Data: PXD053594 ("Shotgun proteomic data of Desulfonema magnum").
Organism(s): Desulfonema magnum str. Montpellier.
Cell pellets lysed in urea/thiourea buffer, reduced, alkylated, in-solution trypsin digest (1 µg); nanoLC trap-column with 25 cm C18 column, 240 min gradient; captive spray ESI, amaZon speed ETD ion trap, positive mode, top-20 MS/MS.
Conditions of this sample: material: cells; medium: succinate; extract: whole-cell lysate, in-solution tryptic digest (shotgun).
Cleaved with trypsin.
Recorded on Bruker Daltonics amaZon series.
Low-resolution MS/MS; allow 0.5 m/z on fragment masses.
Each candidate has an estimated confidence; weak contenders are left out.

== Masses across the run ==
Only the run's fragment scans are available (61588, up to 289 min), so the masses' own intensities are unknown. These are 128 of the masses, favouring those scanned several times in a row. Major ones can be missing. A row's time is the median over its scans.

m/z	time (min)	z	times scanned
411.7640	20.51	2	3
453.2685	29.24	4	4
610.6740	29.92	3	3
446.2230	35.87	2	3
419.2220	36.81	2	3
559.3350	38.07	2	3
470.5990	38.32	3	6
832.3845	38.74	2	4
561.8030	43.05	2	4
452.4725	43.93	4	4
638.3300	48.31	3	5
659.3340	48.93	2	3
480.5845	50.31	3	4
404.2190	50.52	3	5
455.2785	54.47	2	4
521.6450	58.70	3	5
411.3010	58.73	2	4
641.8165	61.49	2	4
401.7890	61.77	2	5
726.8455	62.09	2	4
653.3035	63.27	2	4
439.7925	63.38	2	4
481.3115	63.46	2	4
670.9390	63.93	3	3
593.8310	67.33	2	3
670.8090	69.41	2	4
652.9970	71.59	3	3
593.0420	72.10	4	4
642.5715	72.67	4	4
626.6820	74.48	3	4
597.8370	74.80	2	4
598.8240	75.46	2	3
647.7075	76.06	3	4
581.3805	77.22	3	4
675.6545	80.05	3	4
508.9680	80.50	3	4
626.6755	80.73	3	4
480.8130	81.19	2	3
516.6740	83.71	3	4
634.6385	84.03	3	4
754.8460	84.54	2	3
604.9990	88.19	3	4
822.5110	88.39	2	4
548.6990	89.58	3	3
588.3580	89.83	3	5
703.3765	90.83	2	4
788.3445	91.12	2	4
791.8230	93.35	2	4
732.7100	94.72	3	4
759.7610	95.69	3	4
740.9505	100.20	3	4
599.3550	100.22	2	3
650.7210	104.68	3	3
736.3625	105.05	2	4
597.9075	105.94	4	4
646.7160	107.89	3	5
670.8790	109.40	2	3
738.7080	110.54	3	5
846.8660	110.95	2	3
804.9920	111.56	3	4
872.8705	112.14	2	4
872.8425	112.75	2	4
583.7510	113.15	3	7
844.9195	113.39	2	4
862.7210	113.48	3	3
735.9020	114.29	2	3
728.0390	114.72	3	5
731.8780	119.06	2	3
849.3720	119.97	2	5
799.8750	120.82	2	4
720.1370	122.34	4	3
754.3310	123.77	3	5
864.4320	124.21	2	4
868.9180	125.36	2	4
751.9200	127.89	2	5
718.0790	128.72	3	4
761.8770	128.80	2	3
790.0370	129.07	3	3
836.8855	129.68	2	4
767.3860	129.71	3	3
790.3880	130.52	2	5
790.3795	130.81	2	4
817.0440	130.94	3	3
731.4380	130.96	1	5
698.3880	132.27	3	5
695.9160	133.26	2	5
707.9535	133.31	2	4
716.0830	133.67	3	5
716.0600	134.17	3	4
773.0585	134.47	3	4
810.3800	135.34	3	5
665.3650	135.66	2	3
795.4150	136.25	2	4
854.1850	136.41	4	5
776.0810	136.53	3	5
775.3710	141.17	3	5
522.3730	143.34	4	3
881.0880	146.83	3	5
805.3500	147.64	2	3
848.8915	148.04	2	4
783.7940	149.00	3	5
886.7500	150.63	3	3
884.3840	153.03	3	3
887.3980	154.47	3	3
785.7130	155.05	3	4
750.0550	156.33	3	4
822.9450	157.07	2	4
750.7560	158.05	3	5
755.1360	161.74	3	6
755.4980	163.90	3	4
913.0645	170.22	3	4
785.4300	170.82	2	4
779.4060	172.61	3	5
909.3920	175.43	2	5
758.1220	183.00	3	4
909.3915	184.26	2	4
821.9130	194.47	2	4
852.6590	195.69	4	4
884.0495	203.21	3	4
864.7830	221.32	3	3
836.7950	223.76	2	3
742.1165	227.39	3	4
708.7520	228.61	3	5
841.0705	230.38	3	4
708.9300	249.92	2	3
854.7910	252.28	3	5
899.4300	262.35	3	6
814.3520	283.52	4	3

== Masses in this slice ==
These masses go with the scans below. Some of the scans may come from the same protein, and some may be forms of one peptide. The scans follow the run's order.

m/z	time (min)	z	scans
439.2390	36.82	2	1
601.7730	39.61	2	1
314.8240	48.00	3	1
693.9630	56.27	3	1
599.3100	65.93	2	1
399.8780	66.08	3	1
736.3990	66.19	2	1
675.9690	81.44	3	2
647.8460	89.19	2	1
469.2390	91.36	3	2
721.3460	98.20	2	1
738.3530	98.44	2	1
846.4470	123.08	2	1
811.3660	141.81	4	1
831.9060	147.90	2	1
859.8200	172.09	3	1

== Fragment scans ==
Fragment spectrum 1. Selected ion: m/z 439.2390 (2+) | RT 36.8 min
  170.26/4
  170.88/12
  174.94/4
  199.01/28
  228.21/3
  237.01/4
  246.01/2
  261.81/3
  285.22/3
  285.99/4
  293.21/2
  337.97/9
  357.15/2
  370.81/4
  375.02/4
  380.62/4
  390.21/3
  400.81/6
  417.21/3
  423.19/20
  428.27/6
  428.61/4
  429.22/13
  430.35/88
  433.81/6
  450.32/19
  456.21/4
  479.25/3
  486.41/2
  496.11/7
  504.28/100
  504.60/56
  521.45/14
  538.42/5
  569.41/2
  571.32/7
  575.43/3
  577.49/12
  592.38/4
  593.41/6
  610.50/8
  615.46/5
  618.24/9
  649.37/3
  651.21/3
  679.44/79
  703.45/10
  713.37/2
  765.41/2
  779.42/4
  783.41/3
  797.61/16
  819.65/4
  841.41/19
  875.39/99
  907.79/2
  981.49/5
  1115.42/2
Hits:
1. VVSAAFQR	confident, 99%
Source protein: Formylmethanofuran dehydrogenase subunit E domain-containing protein (dnm_057670, A0A975BRF3)
Matched peaks: {"y3 +FQR": 450.32, "y4 +A": 521.45, "y5 +A": 592.38, "y6 +S": 679.44, "b2 +VV": 199.01, "b4 +SA": 357.15, "b5 +A": 428.27, "b7 +FQ": 703.45, "y2-H2O": 285.22, "y4-NH3": 504.28, "precursor-H2O++": 430.35}

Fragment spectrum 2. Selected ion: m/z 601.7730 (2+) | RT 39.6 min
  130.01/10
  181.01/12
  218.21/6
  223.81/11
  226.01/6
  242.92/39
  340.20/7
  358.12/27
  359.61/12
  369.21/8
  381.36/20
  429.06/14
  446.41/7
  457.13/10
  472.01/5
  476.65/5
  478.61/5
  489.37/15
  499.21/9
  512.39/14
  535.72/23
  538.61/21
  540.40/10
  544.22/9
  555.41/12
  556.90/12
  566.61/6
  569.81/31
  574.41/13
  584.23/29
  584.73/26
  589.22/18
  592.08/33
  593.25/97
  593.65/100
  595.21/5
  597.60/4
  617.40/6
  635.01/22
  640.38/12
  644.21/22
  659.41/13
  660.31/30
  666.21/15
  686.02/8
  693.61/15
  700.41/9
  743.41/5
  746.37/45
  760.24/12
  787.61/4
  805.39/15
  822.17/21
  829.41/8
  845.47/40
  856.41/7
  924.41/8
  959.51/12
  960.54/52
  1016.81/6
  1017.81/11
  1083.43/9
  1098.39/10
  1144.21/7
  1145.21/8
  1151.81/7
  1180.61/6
Hits:
1. NQDVSFMHPK	confident, 99%
Source protein: Periplasmic binding domain-containing protein (dnm_002270, A0A975BF93)
Matched peaks: {"y3 +HPK": 381.36, "y4 +M": 512.39, "y5 +F": 659.41, "y6 +S": 746.37, "y7 +V": 845.47, "y8 +D": 960.54, "b2 +NQ": 242.92, "b3 +D": 358.12, "b4 +V": 457.13, "b5 +S": 544.22, "b7 +FM": 822.17, "b8 +H": 959.51, "y1-NH3": 130.01, "b2-NH3": 226.01, "b3-H2O": 340.20, "b7-NH3": 805.39, "precursor-NH3++": 593.65}

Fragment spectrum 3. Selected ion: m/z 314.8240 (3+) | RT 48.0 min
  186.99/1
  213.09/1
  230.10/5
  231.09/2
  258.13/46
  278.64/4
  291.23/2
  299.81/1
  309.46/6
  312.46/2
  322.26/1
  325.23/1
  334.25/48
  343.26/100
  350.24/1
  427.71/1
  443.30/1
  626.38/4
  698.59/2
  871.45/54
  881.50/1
Hits:
1. AWEIMHR	confident, 99%
Source protein: Adenylylsulfate reductase, subunit alpha (aprA, A0A975BU68)
Matched peaks: {"y4++": 278.64, "y5++ +E": 343.26, "y6 +W": 871.45, "b2 +AW": 258.13, "y5-H2O++": 334.25, "a2": 230.10}

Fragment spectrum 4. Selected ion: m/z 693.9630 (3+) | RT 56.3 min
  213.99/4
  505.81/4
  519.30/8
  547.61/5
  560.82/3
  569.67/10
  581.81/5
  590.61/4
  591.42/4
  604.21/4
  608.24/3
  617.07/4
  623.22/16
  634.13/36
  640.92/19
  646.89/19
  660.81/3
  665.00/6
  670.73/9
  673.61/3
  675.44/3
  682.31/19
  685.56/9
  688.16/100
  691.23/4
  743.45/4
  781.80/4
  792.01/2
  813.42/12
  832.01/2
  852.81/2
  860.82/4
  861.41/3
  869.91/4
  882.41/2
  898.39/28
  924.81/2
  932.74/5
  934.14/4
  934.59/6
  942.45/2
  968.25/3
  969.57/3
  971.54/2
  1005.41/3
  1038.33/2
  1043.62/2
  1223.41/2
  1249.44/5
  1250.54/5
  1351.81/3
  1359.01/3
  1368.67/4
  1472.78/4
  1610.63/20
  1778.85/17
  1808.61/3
Hits:
1. AAAAGEHYEHTEMYPGFAK	confident, 99%
Source protein: Rubrerythrin (rbr2, A0A975BWH1)
Matched peaks: {"y6": 682.31, "y7 +M": 813.42, "y8 +E": 942.45, "y9 +T": 1043.62, "y12 +YEH": 1472.78, "y14++ +EH": 869.91, "y15++ +G": 898.39, "y16++ +A": 934.14, "y16+++": 623.22, "y17++ +A": 969.57, "y18+++ +A": 670.73, "b3 +AAA": 213.99, "b7": 608.24, "b11++": 569.67, "b12++ +E": 634.13, "y10-H2O++": 581.81, "y15-NH3": 1778.85, "y17-H2O+++": 640.92, "b9-H2O": 882.41, "b11-H2O++": 560.82, "b12-H2O": 1249.44, "a8": 743.45, "y17+++ or y11-NH3++": 646.89, "precursor-H2O+++": 688.16}

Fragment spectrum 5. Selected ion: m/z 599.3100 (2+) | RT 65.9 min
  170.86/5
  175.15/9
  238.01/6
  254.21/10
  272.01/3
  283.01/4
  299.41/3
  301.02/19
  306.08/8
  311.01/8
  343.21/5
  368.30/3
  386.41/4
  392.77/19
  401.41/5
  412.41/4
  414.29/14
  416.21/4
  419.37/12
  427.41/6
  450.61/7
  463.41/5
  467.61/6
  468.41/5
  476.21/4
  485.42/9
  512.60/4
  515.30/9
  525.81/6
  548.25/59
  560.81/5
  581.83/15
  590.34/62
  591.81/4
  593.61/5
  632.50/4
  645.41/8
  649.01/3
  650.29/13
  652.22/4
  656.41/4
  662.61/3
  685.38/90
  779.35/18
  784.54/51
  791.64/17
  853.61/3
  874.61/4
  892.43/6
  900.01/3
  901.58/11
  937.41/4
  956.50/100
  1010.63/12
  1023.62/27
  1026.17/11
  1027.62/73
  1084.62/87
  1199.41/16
Hits:
1. LGAGDVHELMR	confident, 99%
Source protein: Adenylylsulfate reductase, subunit alpha (aprA, A0A975BU68)
Matched peaks: {"y1 +R": 175.15, "y2 +M": 306.08, "y3 +L": 419.37, "y4 +E": 548.25, "y5 +H": 685.38, "y5++": 343.21, "y6 +V": 784.54, "y6++": 392.77, "y8 +GD": 956.50, "y9 +A": 1027.62, "y10 +G": 1084.62, "b4": 299.41, "b5 +D": 414.29, "b7 +VH": 650.29, "b8 +E": 779.35, "b9 +L": 892.43, "b10 +M": 1023.62, "y3-H2O": 401.41, "y9-NH3": 1010.63, "b7-H2O": 632.50, "b9-H2O": 874.61, "precursor-H2O++": 590.34}

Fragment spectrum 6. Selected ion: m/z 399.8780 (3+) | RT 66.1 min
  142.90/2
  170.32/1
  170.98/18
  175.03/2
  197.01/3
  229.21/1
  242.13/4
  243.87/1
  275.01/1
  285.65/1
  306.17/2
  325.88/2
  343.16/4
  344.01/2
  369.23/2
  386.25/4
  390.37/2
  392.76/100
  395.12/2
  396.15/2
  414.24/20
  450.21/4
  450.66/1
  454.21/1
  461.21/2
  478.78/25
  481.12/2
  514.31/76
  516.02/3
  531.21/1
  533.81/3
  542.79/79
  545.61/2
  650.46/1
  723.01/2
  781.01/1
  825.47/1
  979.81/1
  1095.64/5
Hits:
1. LGAGDVHELMR	confident, 99%
Source protein: Adenylylsulfate reductase, subunit alpha (aprA, A0A975BU68)
Matched peaks: {"y6++": 392.76, "y7++ +D": 450.21, "y8++ +G": 478.78, "y9++ +A": 514.31, "y10++ +G": 542.79, "b2 +LG": 170.98, "b3 +A": 242.13, "b5 +GD": 414.24, "b7++ +VH": 325.88, "b8++ +E": 390.37, "y10-H2O++": 533.81, "b5-H2O": 396.15}

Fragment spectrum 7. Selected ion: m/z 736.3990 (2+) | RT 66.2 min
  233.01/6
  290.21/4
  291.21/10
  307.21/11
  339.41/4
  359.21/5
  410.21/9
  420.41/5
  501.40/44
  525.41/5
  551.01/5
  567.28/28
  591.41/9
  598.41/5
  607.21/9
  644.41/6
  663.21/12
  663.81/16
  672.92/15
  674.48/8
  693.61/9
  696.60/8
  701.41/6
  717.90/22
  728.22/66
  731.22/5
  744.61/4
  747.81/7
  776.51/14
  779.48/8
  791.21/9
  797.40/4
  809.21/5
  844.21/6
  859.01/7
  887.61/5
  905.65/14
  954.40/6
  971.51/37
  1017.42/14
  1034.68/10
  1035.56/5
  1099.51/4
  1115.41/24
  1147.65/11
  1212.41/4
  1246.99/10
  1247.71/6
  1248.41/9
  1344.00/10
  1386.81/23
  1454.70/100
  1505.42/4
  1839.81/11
Hits:
1. KPVIEEC(+57.02)DAGLLK	confident, 99%
Source protein: PocR domain-containing protein (dnm_049610, A0A975BPQ5)
Matched peaks: {"y5": 501.40, "y7 +C(+57.02)D": 776.51, "y8 +E": 905.65, "y9 +E": 1034.68, "y10 +I": 1147.65, "y11 +V": 1246.99, "y12 +P": 1344.00, "b5": 567.28, "b6 +E": 696.60, "b8 +C(+57.02)D": 971.51, "b10 +AG": 1099.51, "b11++ +L": 607.21, "y6-H2O": 598.41, "y8-H2O": 887.61, "y9-NH3": 1017.42, "b3-H2O": 307.21, "b4-H2O": 420.41, "b8-NH3": 954.40, "y9 M+1": 1035.56}

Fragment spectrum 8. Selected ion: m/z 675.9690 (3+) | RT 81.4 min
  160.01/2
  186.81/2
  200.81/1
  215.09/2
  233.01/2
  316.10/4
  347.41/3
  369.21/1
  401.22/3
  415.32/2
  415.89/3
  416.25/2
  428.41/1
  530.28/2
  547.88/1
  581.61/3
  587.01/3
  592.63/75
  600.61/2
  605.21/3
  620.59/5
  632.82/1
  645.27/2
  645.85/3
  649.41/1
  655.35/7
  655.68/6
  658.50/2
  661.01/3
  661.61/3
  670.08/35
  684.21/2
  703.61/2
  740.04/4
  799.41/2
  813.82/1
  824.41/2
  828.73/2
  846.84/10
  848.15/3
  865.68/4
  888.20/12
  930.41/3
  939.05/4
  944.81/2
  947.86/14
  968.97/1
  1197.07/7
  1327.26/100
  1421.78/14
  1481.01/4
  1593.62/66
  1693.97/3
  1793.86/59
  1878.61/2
Hits:
1. MTTVN(+0.98)GLFTSGDGVGC(+57.02)SGHK	probable, 90%
Source protein: Adenylylsulfate reductase, subunit alpha (aprA, A0A975BU68)
Matched peaks: {"y6": 645.27, "y8++ +GV": 401.22, "y12++": 581.61, "y14 +LF": 1421.78, "y15++ +G": 740.04, "y16 +N(+0.98)": 1593.62, "y17++ +V": 846.84, "y18 +T": 1793.86, "y19++ +T": 947.86, "b2 +MT": 233.01, "b6": 605.21, "b8 +LF": 865.68, "y13-H2O++": 645.85, "y18-H2O++": 888.20, "y19-H2O++": 939.05, "b3-H2O": 316.10, "b4-H2O": 415.32, "b5-H2O": 530.28, "precursor-H2O+++": 670.08}

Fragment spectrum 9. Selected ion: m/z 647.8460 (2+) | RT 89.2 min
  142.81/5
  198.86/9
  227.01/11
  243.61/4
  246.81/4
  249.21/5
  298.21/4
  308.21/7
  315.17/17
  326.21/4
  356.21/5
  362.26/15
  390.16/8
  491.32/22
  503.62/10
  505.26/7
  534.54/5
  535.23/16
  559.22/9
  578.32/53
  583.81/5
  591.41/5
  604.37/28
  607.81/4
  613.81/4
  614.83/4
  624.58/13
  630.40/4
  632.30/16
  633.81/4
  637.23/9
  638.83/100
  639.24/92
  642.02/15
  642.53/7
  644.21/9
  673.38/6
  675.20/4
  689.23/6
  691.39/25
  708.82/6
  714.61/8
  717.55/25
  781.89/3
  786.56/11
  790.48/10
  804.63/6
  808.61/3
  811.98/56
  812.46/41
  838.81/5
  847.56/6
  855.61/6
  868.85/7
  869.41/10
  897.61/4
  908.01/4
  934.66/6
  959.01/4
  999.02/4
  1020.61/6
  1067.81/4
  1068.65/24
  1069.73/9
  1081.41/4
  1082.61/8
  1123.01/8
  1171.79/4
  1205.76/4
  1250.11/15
Hits:
1. ILYDVISENTK	confident, 99%
Source protein: Formylmethanofuran dehydrogenase subunit E domain-containing protein (dnm_057670, A0A975BRF3)
Matched peaks: {"y4": 491.32, "y5 +S": 578.32, "y6 +I": 691.39, "y7 +V": 790.48, "y9 +YD": 1068.65, "y10++ +L": 591.41, "b3 +ILY": 390.16, "b4 +D": 505.26, "b5 +V": 604.37, "b6 +I": 717.55, "b7 +S": 804.63, "y6-H2O": 673.38, "b7-H2O": 786.56, "y3 or a3": 362.26, "precursor-H2O++": 638.83, "y9 M+1": 1069.73}

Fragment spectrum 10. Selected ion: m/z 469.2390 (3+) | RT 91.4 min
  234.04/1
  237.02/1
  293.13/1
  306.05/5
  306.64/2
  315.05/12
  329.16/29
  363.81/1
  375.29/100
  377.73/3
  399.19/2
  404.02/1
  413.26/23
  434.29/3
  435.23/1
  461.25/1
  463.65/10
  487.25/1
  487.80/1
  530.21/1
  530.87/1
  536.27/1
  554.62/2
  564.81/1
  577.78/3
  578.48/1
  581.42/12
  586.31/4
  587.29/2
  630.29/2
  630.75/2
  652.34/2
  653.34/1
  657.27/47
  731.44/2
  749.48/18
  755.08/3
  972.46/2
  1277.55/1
Hits:
1. DHADFAPAFSLSK	confident, 99%
Source protein: Adenylylsulfate reductase, subunit alpha (aprA, A0A975BU68)
Matched peaks: {"y4": 434.29, "y5 +F": 581.42, "y7 +PA": 749.48, "y7++": 375.29, "b5": 586.31, "b6 +A": 657.27, "b6++": 329.16, "b7++ +P": 377.73, "b8++ +A": 413.26, "b9 +F": 972.46, "b12++ +SLS": 630.29, "b3-H2O": 306.05, "precursor-H2O+++": 463.65, "b5 M+1": 587.29}

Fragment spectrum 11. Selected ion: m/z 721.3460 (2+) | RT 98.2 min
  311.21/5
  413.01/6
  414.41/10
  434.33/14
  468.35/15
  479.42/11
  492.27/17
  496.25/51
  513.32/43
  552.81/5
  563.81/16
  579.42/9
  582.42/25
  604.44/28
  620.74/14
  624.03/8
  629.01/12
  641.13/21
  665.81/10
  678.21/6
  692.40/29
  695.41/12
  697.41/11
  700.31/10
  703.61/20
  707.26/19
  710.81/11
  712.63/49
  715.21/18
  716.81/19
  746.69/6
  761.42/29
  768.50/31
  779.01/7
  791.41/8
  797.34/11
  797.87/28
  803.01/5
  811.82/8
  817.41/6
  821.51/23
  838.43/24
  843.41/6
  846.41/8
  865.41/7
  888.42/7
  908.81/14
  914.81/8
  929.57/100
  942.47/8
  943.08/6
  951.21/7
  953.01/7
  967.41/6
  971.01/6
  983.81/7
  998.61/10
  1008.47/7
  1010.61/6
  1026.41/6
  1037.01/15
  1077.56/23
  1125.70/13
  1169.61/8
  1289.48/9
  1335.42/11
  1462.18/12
Hits:
1. SDNPVPIDGLC(+57.02)VR	confident, 99%
Source protein: Aspartate-semialdehyde dehydrogenase (asd, A0A975BGJ0)
Matched peaks: {"y3 +C(+57.02)VR": 434.33, "y5 +GL": 604.44, "y8 +PID": 929.57, "y10 +PV": 1125.70, "y12++ +DN": 678.21, "b5": 513.32, "b8 +PID": 838.43, "b10 +GL": 1008.47, "y9-H2O": 1010.61, "b5-NH3": 496.25, "b8-NH3": 821.51, "a7": 695.41, "precursor-H2O++": 712.63}

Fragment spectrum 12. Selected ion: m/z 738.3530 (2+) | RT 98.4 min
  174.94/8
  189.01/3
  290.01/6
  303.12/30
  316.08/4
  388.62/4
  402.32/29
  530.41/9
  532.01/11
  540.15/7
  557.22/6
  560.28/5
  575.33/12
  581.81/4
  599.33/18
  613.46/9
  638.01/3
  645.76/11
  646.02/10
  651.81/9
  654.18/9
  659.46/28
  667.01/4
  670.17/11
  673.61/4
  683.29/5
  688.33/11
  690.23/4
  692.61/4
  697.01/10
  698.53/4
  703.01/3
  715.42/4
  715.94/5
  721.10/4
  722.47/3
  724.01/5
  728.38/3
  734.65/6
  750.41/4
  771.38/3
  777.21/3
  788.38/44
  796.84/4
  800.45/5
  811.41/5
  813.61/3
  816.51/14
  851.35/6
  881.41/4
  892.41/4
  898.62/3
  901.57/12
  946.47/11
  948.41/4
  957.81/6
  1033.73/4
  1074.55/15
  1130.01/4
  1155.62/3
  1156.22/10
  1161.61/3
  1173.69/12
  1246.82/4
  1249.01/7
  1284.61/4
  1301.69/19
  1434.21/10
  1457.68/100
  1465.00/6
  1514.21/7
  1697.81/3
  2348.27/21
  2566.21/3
Hits:
1. SVEQMIEEQVQR	confident, 99%
Source protein: Cytidylate kinase-like family protein (dnm_043030, A0A975BMJ2)
Matched peaks: {"y2 +QR": 303.12, "y3 +V": 402.32, "y4 +Q": 530.41, "y5 +E": 659.46, "y6 +E": 788.38, "y7 +I": 901.57, "y10++ +EQM": 645.76, "b3 +SVE": 316.08, "b5 +QM": 575.33, "b6 +I": 688.33, "b8 +EE": 946.47, "b9 +Q": 1074.55, "b10 +V": 1173.69, "b11 +Q": 1301.69, "y6-NH3": 771.38, "b5-H2O": 557.22, "b7-NH3": 800.45, "b10-H2O": 1155.62, "b11-NH3": 1284.61}

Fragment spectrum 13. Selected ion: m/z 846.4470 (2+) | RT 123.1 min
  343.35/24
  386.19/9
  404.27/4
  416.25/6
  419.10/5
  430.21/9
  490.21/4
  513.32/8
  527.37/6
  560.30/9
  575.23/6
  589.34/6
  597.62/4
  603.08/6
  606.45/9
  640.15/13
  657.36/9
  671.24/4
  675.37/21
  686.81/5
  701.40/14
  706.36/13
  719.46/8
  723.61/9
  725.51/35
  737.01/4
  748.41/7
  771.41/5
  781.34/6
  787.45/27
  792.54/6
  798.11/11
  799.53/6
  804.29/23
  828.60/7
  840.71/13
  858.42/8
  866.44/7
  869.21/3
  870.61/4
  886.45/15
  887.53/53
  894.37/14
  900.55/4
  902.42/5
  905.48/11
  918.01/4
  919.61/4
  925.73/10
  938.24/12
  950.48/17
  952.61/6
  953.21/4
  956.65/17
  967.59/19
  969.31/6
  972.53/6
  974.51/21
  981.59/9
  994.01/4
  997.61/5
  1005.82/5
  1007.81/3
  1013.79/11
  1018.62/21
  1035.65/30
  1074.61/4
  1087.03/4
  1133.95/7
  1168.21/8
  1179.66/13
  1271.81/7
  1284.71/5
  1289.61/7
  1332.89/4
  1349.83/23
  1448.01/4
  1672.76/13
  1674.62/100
Hits:
1. LMGNQLFYPDAVPVK	confident, 99%
Source protein: Periplasmic binding domain-containing protein (dnm_002270, A0A975BF93)
Matched peaks: {"y3 +PVK": 343.35, "y5 +AV": 513.32, "y7 +PD": 725.51, "y9 +FY": 1035.65, "b4": 416.25, "b6 +QL": 657.36, "b8 +FY": 967.59, "b10 +PD": 1179.66, "b12 +AV": 1349.83, "y8-H2O": 870.61, "y9-NH3": 1018.62, "b5-NH3": 527.37, "b7-NH3": 787.45, "b8-NH3": 950.48}

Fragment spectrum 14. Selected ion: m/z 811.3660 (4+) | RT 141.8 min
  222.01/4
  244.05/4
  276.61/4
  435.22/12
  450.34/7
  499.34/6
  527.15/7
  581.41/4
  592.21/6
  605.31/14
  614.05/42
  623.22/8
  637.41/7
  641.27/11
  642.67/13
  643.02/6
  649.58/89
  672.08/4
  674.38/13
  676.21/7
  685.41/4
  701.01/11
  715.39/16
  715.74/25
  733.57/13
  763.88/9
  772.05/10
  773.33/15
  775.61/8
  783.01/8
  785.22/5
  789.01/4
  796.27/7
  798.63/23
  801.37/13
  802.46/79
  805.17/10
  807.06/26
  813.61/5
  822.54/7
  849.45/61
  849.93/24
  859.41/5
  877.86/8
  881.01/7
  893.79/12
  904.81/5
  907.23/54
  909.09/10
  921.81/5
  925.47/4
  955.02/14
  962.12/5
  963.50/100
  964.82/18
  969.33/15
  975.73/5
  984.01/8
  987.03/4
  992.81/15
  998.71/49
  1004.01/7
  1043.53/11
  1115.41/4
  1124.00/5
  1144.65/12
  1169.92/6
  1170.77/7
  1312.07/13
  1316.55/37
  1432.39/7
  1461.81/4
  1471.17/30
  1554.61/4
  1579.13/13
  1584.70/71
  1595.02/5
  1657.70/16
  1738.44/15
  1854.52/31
Hits:
1. TFLDNC(+57.02)EYTTAIDINPNYVKPDGMMYR via the M+1 peak	likely, 75%
2. TFLDNC(+57.02)EYTTAIDIN(+0.98)PNYVKPDGMMYR	unlikely, 5%
The 1 Da shift has two readings: isotope or deamidation.
Source protein: Adenylylsulfate reductase, subunit alpha (aprA, A0A975BU68)
Matched peaks (best match): {"y6": 772.05, "y7++ +P": 435.22, "y8++ +K": 499.34, "y13": 1584.70, "y14++ +I": 849.45, "y15++ +D": 907.23, "y15+++": 605.31, "y16++ +I": 963.50, "y16+++": 642.67, "b8": 1043.53, "b9 +T": 1144.65, "b10++ +T": 623.22, "b11 +A": 1316.55, "b12++ +I": 715.39, "b13++ +D": 773.33, "b14 +I": 1657.70, "b13-H2O++": 763.88, "b15-H2O++ or b15-NH3++": 877.86, "y25+++ or y17++": 998.71}

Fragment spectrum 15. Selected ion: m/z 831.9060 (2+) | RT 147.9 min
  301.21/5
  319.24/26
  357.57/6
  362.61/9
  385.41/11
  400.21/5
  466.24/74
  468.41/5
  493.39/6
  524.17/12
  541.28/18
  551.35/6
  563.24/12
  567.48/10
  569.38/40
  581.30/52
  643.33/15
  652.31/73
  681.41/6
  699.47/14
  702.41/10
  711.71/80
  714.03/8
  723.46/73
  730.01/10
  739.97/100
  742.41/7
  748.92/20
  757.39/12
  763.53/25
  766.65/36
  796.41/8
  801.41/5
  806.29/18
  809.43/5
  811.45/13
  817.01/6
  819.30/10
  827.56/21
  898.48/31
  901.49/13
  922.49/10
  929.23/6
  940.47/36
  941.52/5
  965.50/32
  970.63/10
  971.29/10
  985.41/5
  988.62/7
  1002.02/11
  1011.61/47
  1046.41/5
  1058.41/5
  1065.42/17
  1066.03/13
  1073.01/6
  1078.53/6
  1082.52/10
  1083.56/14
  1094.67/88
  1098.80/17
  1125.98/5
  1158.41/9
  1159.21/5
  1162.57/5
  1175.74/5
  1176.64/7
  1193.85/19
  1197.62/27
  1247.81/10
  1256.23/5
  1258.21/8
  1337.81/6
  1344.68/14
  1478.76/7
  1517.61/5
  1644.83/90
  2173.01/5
Hits:
1. AIGPMVEELAADFGDK	confident, 99%
Source protein: Thioredoxin (trxA1, A0A975GKB7)
Matched peaks: {"y3 +GDK": 319.24, "y4 +F": 466.24, "y5 +D": 581.30, "y6 +A": 652.31, "y7 +A": 723.46, "y9 +EL": 965.50, "y10 +E": 1094.67, "y13++ +PMV": 711.71, "y14 +G": 1478.76, "y14++": 739.97, "y15++ +I": 796.41, "b6": 569.38, "b8 +EE": 827.56, "b9 +L": 940.47, "b10 +A": 1011.61, "b11 +A": 1082.52, "b12 +D": 1197.62, "b13 +F": 1344.68, "y3-H2O": 301.21, "y5-H2O": 563.24, "y11-H2O": 1175.74, "y11-NH3": 1176.64, "y13-H2O++": 702.41, "b6-H2O": 551.35, "b7-NH3": 681.41, "b8-H2O": 809.43, "b9-H2O": 922.49, "a6": 541.28, "b9 M+1": 941.52}

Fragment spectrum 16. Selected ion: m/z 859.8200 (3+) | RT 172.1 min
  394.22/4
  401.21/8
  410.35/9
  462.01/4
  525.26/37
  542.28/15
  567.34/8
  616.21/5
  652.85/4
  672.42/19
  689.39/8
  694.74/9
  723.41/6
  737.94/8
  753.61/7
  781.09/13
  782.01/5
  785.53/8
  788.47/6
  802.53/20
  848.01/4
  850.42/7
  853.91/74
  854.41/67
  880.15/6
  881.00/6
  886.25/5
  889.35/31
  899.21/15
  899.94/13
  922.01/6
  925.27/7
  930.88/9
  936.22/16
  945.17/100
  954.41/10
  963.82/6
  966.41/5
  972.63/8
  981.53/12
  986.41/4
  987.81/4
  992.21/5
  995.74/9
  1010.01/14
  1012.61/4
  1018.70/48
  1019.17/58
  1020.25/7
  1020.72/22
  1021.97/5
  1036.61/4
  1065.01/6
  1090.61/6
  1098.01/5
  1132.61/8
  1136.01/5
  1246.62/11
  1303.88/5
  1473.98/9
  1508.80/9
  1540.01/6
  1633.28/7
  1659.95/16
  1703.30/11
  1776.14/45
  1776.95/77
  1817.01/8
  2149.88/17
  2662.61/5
Hits:
1. GAADNIFINTSGIGLIPAVADIAVHK	probable, 90%
Source protein: Carbamoyl dehydratase (hypE, A0A975BL17)
Matched peaks: {"y7": 753.61, "y10 +PAV": 1020.72, "y13 +GLI": 1303.88, "y15 +GI": 1473.98, "y15++": 737.94, "y16++ +S": 781.09, "y18 +NT": 1776.14, "y19++ +I": 945.17, "y20++ +F": 1018.70, "b6": 542.28, "b7 +F": 689.39, "b8 +I": 802.53, "y19-H2O++": 936.22, "b6-NH3": 525.26, "b7-NH3": 672.42, "b8-NH3": 785.53, "b16-H2O": 1540.01, "a5": 401.21, "y5 or y11++": 567.34, "y20-H2O++ or y20-NH3++": 1010.01, "precursor-H2O+++": 853.91}

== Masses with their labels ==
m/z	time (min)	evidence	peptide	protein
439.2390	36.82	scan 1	VVSAAFQR	Formylmethanofuran dehydrogenase subunit E domain-containing protein (A0A975BRF3)
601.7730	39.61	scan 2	NQDVSFMHPK	Periplasmic binding domain-containing protein (A0A975BF93)
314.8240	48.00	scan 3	AWEIMHR	aprA
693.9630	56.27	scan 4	AAAAGEHYEHTEMYPGFAK	rbr2
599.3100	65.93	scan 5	LGAGDVHELMR	aprA
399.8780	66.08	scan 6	LGAGDVHELMR	aprA
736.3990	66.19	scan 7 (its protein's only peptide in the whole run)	KPVIEEC(+57.02)DAGLLK	PocR domain-containing protein (A0A975BPQ5) (rests on one peptide)
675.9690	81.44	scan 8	MTTVN(+0.98)GLFTSGDGVGC(+57.02)SGHK	aprA
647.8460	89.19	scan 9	ILYDVISENTK	Formylmethanofuran dehydrogenase subunit E domain-containing protein (A0A975BRF3)
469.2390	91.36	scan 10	DHADFAPAFSLSK	aprA
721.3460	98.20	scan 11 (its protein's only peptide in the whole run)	SDNPVPIDGLC(+57.02)VR	asd (rests on one peptide)
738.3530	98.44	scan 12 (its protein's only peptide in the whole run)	SVEQMIEEQVQR	Cytidylate kinase-like family protein (A0A975BMJ2) (rests on one peptide)
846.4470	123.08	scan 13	LMGNQLFYPDAVPVK	Periplasmic binding domain-containing protein (A0A975BF93)
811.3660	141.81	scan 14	TFLDNC(+57.02)EYTTAIDINPNYVKPDGMMYR via the M+1 peak (uncertain)	aprA
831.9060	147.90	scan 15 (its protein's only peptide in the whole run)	AIGPMVEELAADFGDK	trxA1 (rests on one peptide)
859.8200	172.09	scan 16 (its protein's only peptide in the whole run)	GAADNIFINTSGIGLIPAVADIAVHK	hypE (rests on one peptide)

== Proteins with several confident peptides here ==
- Scans 1 and 9: 2 peptides of Formylmethanofuran dehydrogenase subunit E domain-containing protein (dnm_057670, A0A975BRF3). These scans cover residues 36-43 and 71-81 of its 360 residues.
- Scans 2 and 13: 2 peptides of Periplasmic binding domain-containing protein (dnm_002270, A0A975BF93). These scans cover residues 177-186 and 286-300 of its 300 residues.
- Scans 3, 5, 6, 8, 10 and 14: 5 peptides of Adenylylsulfate reductase, subunit alpha (aprA, A0A975BU68). These scans cover residues 446-465, 487-499, 512-538 and 578-595 of its 660 residues.